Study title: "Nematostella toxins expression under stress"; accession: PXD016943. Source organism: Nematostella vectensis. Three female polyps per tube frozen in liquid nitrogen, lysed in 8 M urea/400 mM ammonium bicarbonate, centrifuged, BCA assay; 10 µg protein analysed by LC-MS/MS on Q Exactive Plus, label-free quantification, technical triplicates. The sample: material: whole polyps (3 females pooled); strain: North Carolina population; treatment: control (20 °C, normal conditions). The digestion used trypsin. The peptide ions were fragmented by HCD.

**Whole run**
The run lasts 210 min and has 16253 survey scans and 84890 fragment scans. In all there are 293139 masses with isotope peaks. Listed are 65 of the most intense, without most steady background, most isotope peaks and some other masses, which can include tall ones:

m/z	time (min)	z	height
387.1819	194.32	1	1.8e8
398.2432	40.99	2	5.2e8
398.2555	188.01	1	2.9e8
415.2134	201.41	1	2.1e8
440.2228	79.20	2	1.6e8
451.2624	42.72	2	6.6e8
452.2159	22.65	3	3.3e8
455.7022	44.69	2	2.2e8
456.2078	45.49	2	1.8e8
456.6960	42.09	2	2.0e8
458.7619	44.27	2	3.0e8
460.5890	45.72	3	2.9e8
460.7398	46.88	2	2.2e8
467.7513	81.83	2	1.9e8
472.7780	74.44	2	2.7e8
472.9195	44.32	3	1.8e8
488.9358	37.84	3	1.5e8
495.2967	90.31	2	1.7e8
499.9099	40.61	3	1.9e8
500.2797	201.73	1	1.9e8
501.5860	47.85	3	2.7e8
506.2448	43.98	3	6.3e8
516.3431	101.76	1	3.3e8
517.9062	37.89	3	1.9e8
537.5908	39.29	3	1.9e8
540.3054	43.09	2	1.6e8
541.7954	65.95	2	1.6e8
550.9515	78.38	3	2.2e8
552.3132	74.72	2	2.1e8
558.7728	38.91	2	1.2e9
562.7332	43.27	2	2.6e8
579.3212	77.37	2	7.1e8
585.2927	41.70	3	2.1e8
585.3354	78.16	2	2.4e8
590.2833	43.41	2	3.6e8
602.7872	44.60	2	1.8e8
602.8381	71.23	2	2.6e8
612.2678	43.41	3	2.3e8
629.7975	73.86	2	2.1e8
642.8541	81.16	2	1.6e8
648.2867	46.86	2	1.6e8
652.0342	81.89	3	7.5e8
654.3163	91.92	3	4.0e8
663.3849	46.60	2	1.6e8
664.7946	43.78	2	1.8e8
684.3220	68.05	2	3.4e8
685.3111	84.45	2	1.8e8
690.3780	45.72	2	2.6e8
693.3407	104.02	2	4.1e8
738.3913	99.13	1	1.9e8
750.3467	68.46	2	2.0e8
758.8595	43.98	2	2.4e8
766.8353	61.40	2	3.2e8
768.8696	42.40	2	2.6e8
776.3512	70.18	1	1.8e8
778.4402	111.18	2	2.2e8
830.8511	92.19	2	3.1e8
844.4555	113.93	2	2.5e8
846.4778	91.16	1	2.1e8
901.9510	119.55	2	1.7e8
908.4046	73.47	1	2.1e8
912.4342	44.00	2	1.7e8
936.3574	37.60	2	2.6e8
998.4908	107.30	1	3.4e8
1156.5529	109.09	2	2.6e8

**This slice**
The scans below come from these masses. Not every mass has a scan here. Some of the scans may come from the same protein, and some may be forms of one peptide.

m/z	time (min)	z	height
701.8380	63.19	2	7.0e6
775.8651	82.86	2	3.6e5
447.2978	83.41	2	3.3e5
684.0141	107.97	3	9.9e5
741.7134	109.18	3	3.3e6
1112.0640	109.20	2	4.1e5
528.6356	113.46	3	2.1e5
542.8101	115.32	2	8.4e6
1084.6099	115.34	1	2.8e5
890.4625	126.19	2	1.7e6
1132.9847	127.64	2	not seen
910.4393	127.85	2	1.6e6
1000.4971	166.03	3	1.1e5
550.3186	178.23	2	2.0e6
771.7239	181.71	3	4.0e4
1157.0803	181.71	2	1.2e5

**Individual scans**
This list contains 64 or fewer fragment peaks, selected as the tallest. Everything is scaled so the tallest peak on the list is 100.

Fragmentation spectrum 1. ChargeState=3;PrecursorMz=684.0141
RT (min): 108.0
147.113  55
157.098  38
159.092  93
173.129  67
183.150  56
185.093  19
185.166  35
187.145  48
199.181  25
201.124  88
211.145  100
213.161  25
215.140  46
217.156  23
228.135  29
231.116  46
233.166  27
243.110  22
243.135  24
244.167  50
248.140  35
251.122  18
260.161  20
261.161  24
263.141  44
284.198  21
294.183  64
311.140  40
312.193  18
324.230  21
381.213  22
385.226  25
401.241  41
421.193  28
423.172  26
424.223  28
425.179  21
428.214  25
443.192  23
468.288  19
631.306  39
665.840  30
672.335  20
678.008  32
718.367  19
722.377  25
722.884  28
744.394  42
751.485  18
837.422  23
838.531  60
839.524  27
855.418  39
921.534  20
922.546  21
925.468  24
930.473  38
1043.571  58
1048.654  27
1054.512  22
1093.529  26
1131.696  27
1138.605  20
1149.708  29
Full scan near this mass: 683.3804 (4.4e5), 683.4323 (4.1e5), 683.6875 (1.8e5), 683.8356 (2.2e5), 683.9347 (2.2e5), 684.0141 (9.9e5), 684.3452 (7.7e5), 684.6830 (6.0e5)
Sequences that fit: {"QFTTELFNTLHEEELAK": "good, 90%"}
Source protein: Malate synthase (NEMVEDRAFT_v1g160432, A7RM90)
Labelled peaks:
201.124: y2-NH3
147.113: y1
855.418: y7
248.140: a2
678.008: parent-H2O+++
665.840: y11++
722.884: y12++ isotope
722.377: y12++
428.214: y7++
837.422: y14++
718.367: y6

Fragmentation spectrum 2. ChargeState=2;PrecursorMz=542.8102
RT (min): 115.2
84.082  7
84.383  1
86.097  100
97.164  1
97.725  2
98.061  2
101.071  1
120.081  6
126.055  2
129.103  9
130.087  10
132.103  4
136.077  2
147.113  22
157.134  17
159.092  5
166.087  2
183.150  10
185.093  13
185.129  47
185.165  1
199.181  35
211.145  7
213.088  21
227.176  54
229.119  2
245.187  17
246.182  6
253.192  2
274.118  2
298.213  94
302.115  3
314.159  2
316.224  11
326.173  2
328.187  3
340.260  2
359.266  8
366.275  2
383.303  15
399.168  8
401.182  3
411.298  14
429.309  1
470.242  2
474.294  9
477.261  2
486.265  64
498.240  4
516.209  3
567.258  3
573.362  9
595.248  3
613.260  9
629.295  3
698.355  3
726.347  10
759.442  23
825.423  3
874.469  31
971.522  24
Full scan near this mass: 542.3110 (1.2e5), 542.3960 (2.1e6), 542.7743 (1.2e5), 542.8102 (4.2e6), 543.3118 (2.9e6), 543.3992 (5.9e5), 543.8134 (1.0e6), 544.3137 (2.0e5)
Sequences that fit: {"IPDWVDLVK": "firm, 99%"}
Source protein: 40S ribosomal protein S19 (NEMVEDRAFT_v1g172396, A7SN77)
Labelled peaks:
86.097: Imm-L/I
486.265: y8++
874.469: y7
971.522: y8
759.442: y6
147.113: y1
213.088: internal PD
185.093: internal PD-CO
726.347: b6
130.087: y1-NH3
183.150: a2
573.362: y5
474.294: y4
129.103: y1-H2O
613.260: internal PDWVD
359.266: y3
399.168: internal PDW
84.082: Imm-K-NH3
211.145: b2
246.182: y2
159.092: Imm-W
498.240: internal PDWV
401.182: internal DWV
302.115: internal DW
698.355: a6
516.209: internal DWVD
328.187: internal VDL
326.173: b3
229.119: internal DL
477.261: y8-H2O++
274.118: internal DW-CO

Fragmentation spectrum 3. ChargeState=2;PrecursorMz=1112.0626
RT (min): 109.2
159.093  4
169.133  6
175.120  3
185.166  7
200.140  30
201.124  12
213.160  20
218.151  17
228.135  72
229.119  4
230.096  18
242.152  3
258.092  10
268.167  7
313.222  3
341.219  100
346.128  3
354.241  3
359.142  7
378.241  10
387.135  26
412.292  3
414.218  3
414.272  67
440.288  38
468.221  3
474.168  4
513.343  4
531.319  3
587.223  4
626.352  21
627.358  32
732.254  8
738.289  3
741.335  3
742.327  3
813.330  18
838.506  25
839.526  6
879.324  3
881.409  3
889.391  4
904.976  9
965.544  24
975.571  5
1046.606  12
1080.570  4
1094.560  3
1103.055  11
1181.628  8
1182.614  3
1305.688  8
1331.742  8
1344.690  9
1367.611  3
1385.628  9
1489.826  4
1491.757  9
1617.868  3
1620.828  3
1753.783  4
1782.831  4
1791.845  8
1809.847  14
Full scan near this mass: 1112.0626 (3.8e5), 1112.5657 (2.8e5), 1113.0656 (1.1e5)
Sequences that fit: {"EVADGFDGTWVAHPDLVPVAK": "firm, 99%"}
Source protein: Malate synthase (NEMVEDRAFT_v1g160432, A7RM90)
Labelled peaks:
414.272: y4
200.140: y2-H2O
838.506: y8
218.151: y2
1809.847: b17
1046.606: y10
201.124: a2
1103.055: parent-H2O++
1385.628: b13
904.976: y17++
1791.845: b17-H2O
1331.742: y12
268.167: internal PVA
975.571: y9
159.093: Imm-W
1489.826: y14
513.343: y5
229.119: b2
1367.611: b13-H2O

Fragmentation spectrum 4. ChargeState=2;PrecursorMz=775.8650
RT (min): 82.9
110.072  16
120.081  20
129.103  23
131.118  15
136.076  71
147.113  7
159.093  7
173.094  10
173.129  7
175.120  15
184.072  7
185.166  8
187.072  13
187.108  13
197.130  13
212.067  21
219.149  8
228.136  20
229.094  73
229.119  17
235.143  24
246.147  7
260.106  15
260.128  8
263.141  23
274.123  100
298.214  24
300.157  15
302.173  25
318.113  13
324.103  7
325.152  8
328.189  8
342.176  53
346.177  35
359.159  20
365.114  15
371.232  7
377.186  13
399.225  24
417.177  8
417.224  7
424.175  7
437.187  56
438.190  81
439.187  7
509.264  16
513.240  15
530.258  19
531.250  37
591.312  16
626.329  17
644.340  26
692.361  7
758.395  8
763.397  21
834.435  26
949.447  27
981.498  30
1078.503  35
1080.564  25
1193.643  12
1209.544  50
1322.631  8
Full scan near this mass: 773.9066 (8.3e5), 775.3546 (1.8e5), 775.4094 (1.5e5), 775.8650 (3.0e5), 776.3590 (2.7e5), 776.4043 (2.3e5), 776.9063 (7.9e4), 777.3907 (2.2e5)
Sequences that fit: {"NNLMEDAATSEISR": "firm, 99%"}
Source protein: Malate synthase (NEMVEDRAFT_v1g160432, A7RM90)
Labelled peaks:
229.094: b2
342.176: b3
1209.544: y11
1078.503: y10
834.435: y8
763.397: y7
212.067: b2-NH3
359.159: internal DAAT
591.312: y5
175.120: y1
325.152: b3-NH3
1322.631: y12
692.361: y6

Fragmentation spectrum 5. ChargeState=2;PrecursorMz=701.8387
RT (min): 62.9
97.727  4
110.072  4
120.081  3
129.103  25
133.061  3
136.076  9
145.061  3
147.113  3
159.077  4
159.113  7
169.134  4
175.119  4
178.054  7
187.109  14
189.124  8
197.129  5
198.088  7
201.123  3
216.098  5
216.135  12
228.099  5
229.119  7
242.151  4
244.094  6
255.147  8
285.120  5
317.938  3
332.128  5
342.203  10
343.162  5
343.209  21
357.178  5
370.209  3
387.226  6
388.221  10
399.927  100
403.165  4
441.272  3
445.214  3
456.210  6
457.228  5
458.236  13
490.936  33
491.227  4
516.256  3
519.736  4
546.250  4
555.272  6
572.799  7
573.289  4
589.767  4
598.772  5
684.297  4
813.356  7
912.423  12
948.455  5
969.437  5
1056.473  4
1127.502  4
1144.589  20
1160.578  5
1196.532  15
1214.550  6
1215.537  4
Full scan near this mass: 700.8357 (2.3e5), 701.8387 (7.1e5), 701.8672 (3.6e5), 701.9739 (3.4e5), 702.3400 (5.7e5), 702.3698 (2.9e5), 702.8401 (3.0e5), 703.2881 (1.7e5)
Sequences that fit: {"GSAPSHFEVGSASVA": "firm, 99%"}
Source protein: 40S ribosomal protein S19 (NEMVEDRAFT_v1g172396, A7SN77)
Labelled peaks:
1196.532: b13-H2O
912.423: b9
189.124: y2
813.356: b8
198.088: b3-H2O
1214.550: b13
598.772: b13-H2O++
969.437: b10
216.098: b3
1127.502: b12
519.736: b11-H2O++
110.072: Imm-H
1056.473: b11
145.061: b2
120.081: Imm-F

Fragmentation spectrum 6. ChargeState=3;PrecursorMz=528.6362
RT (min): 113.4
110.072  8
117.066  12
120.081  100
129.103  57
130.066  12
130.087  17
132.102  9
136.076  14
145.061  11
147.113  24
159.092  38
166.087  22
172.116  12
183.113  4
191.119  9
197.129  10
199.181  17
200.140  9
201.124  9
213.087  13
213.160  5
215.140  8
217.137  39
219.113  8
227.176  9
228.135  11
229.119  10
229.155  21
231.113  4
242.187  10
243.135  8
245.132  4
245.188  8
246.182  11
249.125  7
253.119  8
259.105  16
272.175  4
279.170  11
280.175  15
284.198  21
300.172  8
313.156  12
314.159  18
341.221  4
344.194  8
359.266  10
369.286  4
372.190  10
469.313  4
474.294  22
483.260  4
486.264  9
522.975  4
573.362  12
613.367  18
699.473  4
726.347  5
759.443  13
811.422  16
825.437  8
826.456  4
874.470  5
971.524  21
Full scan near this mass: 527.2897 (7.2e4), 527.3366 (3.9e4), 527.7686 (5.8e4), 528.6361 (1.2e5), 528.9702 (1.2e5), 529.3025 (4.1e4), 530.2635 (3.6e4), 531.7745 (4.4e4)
Against scan 2, this peptide measures about 499.28 Da heavier. Shared peaks include that scan's y2, y3, y4, y5, y6, y7, y8 and y8++.
Sequences that fit: {"SGNLKIPDWVDLVK": "firm, 99%"}
Source protein: 40S ribosomal protein S19 (NEMVEDRAFT_v1g172396, A7SN77)
Labelled peaks:
129.103: y1-H2O
159.092: Imm-W
147.113: y1
474.294: y4
971.524: y8
229.155: y2-NH3
613.367: b6
130.087: y1-NH3
259.105: b3
759.443: y6
573.362: y5
117.066: a2
246.182: y2
145.061: b2
372.190: b4
359.266: y3
486.264: y8++
344.194: a4
874.470: y7
726.347: internal PDWVDL
483.260: b5-NH3
469.313: internal NLKI

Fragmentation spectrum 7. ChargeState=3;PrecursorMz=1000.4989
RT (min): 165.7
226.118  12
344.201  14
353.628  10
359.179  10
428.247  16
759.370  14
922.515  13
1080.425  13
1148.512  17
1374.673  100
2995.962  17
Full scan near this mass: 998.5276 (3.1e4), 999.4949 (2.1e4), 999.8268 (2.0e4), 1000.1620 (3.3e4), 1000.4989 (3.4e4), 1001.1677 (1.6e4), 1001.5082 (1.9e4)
Sequences that fit: {"QMVVSDVMEEFLTIPAYEVLC[Carbamidomethyl]NPSPK picked at isotope +3": "tentative, 60%"}
Source protein: Malate synthase (NEMVEDRAFT_v1g160432, A7RM90), if the peptide is right
Labelled peaks:
1374.673: y12
1148.512: b10
428.247: y4
759.370: b7
359.179: b3

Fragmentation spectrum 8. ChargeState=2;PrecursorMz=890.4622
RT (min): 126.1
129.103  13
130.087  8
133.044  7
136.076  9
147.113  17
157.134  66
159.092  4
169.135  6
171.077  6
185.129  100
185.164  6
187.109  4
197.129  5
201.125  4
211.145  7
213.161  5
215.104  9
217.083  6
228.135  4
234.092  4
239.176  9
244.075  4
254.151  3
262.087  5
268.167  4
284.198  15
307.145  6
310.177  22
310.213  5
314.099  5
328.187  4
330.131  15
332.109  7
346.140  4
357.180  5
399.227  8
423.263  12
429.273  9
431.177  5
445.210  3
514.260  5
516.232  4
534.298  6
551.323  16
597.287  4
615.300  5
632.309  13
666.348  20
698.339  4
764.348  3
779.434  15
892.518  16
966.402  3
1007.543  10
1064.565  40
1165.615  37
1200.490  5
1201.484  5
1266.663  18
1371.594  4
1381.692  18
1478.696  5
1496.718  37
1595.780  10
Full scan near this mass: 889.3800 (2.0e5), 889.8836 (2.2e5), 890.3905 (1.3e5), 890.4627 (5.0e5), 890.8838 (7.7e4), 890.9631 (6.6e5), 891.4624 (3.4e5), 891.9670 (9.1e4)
Sequences that fit: {"ALVDDTTGDLLDQLYK": "firm, 99%"}
Source protein: Tumor necrosis factor alpha-induced protein 8-like protein (NEMVEDRAFT_v1g189527, A7SGA8)
Labelled peaks:
185.129: b2
157.134: a2
1064.565: y9
1496.718: y13
1165.615: y10
310.177: y2
666.348: y5
1381.692: y12
1266.663: y11
147.113: y1
551.323: y4
892.518: y7
330.131: internal VDD
779.434: y6
284.198: b3
129.103: y1-H2O
423.263: y3
1007.543: y8
1595.780: y14
215.104: internal VD
136.076: Imm-Y
130.087: y1-NH3
399.227: b4
332.109: internal DDT
534.298: y4-NH3
217.083: internal DT
185.164: internal LV-CO
213.161: internal LV
1478.696: y13-H2O
615.300: b6
431.177: internal VDDT
357.180: internal LDQ
314.099: internal DDT-H2O
187.109: internal VD-CO
597.287: b6-H2O
328.187: internal LVD
698.339: b7-H2O

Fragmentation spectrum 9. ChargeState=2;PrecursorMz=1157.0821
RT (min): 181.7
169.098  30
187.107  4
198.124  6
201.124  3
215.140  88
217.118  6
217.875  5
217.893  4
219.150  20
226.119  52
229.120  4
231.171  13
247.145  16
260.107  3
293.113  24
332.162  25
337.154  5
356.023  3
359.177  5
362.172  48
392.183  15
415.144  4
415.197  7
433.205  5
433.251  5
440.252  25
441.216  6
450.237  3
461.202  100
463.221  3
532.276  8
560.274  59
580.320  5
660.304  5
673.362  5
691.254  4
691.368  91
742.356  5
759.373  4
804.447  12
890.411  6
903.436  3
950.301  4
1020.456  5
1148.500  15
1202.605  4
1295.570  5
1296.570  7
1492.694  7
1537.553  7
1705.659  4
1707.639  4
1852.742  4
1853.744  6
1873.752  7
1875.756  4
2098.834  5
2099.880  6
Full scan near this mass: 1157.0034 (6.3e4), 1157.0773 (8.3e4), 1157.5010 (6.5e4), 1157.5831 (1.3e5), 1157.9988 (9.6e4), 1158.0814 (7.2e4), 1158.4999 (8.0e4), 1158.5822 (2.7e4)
Sequences that fit: {"QMVVSDVMEEFLTIPAYEVL": "firm, 99%"}
Source protein: Malate synthase (NEMVEDRAFT_v1g160432, A7RM90)
Labelled peaks:
461.202: internal PAYE
691.368: y6
560.274: internal PAYEV
332.162: internal PAY
1148.500: b10
392.183: internal YEV
231.171: y2
804.447: y7
1296.570: b11 isotope
890.411: b8
441.216: b4-NH3
359.177: b3
1295.570: b11
660.304: b6
673.362: y6-H2O
759.373: b7
260.107: b2
463.221: internal AYEV

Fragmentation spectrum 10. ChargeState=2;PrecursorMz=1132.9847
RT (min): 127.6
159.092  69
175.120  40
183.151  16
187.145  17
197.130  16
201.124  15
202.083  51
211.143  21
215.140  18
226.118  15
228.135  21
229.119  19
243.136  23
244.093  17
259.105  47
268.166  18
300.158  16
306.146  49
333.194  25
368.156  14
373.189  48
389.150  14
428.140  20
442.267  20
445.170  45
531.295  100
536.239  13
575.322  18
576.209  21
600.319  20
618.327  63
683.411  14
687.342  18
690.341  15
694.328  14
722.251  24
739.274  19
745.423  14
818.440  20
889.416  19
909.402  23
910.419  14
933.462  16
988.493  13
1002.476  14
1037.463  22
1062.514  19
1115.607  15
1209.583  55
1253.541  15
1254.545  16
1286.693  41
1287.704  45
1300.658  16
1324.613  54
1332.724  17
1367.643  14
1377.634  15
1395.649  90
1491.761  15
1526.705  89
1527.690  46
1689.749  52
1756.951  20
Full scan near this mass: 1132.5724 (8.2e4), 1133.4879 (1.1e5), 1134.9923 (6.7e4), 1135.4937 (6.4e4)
Sequences that fit: {"NSGADMYMADFEDSLSPTWK": "firm, 99%"}
Source protein: Malate synthase (NEMVEDRAFT_v1g160432, A7RM90)
Labelled peaks:
531.295: y4
1395.649: y12
159.092: Imm-W
618.327: y5
1209.583: y10
1324.613: y11
1689.749: y14
202.083: b2
259.105: b3
445.170: b5
333.194: y2
722.251: b7-NH3
576.209: b6
600.319: y5-H2O
818.440: y7
428.140: b5-NH3
739.274: b7
1062.514: y9
244.093: internal GAD
933.462: y8
1377.634: y12-H2O
201.124: internal SL

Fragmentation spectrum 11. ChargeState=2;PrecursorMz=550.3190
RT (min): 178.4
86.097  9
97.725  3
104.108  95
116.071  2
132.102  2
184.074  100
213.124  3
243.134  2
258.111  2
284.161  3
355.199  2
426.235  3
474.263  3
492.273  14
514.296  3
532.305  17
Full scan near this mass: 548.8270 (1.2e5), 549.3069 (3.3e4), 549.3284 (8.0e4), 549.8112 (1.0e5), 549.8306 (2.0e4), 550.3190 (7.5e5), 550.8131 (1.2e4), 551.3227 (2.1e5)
Sequences that fit: not identified

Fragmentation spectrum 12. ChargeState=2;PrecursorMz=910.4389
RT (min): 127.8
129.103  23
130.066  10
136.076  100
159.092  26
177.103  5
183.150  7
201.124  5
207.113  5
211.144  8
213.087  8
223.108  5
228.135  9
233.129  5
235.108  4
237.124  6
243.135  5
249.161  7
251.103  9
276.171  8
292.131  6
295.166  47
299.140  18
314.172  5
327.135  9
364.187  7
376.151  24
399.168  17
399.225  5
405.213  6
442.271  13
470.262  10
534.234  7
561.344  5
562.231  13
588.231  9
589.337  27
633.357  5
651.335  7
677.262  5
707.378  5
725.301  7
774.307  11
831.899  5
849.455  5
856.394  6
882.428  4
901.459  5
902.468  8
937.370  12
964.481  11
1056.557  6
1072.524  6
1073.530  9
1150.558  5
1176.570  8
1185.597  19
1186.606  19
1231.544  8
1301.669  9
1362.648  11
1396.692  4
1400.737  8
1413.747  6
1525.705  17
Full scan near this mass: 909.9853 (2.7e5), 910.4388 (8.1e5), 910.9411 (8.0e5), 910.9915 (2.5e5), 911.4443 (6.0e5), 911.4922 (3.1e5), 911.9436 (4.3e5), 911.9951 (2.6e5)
Sequences that fit: {"FKELAPYDPDWYYI": "firm, 99%"}
Source protein: 40S ribosomal protein S19 (NEMVEDRAFT_v1g172396, A7SN77)
Labelled peaks:
136.076: Imm-Y
295.166: y2
589.337: b5
159.092: Imm-W
376.151: internal PYD
1525.705: b12
399.168: internal PDW
562.231: internal PDWY
442.271: internal KELA
964.481: b8
1362.648: b11
588.231: internal PYDPD
1231.544: y9
1176.570: b10
276.171: b2
725.301: internal PDWYY
405.213: b3
856.394: y6
561.344: a5
314.172: internal ELA
849.455: b7

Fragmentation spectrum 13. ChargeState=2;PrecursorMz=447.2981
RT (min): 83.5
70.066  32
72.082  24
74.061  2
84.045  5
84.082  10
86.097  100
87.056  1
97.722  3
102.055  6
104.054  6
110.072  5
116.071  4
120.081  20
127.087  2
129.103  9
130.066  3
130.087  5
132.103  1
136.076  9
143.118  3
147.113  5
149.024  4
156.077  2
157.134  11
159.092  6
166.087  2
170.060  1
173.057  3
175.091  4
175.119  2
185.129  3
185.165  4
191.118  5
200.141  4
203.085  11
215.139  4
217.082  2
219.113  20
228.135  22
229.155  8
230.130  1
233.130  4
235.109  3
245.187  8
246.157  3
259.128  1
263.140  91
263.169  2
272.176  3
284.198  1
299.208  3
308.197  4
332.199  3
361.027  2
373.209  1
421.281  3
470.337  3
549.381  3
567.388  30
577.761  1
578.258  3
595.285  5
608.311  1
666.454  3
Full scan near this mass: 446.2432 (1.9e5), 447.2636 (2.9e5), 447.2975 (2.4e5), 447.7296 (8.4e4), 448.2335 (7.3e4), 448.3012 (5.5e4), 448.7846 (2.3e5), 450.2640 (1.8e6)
Sequences that fit: {"GGLVPPIIK": "good, 95%"}
Source protein: Sulfatase N-terminal domain-containing protein (NEMVEDRAFT_v1g174400, A7SUA5)
Labelled peaks:
86.097: Imm-L/I
70.066: Imm-P
567.388: y5
72.082: Imm-V
228.135: b3
84.082: Imm-K-NH3
129.103: y1-H2O
147.113: y1
130.087: y1-NH3
200.141: a3
308.197: internal PPI
666.454: y6
470.337: y4
421.281: internal PPII
284.198: y5++
87.056: a2

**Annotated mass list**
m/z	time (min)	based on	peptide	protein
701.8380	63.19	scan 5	GSAPSHFEVGSASVA	40S ribosomal protein S19 (A7SN77)
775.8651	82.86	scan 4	NNLMEDAATSEISR	Malate synthase (A7RM90)
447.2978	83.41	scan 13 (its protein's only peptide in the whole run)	GGLVPPIIK	Sulfatase N-terminal domain-containing protein (A7SUA5) (rests on one peptide)
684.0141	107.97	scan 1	QFTTELFNTLHEEELAK	Malate synthase (A7RM90)
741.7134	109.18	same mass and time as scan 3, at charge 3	EVADGFDGTWVAHPDLVPVAK	Malate synthase (A7RM90)
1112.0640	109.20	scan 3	EVADGFDGTWVAHPDLVPVAK	Malate synthase (A7RM90)
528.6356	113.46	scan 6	SGNLKIPDWVDLVK	40S ribosomal protein S19 (A7SN77)
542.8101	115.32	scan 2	IPDWVDLVK	40S ribosomal protein S19 (A7SN77)
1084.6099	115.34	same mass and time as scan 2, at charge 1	IPDWVDLVK	40S ribosomal protein S19 (A7SN77)
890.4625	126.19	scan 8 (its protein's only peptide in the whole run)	ALVDDTTGDLLDQLYK	Tumor necrosis factor alpha-induced protein 8-like protein (A7SGA8) (rests on one peptide)
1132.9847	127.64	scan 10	NSGADMYMADFEDSLSPTWK	Malate synthase (A7RM90)
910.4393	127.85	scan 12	FKELAPYDPDWYYI	40S ribosomal protein S19 (A7SN77)
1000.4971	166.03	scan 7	QMVVSDVMEEFLTIPAYEVLC[Carbamidomethyl]NPSPK picked at isotope +3 (uncertain)	Malate synthase (A7RM90), if the peptide is right
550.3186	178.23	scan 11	unknown	-
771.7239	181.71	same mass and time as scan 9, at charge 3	QMVVSDVMEEFLTIPAYEVL	Malate synthase (A7RM90)
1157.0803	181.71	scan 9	QMVVSDVMEEFLTIPAYEVL	Malate synthase (A7RM90)

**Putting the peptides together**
- Scans 1, 3, 4, 9 and 10: 5 peptides of Malate synthase (NEMVEDRAFT_v1g160432, A7RM90). These scans cover residues 103-122, 352-372, 439-452, 470-486 and 504-523 of its 530 residues. Scan 7 may belong here too.
- Scans 2, 5, 6 and 12: 4 peptides of 40S ribosomal protein S19 (NEMVEDRAFT_v1g172396, A7SN77). These scans cover residues 26-39, 43-56 and 87-101 of its 143 residues.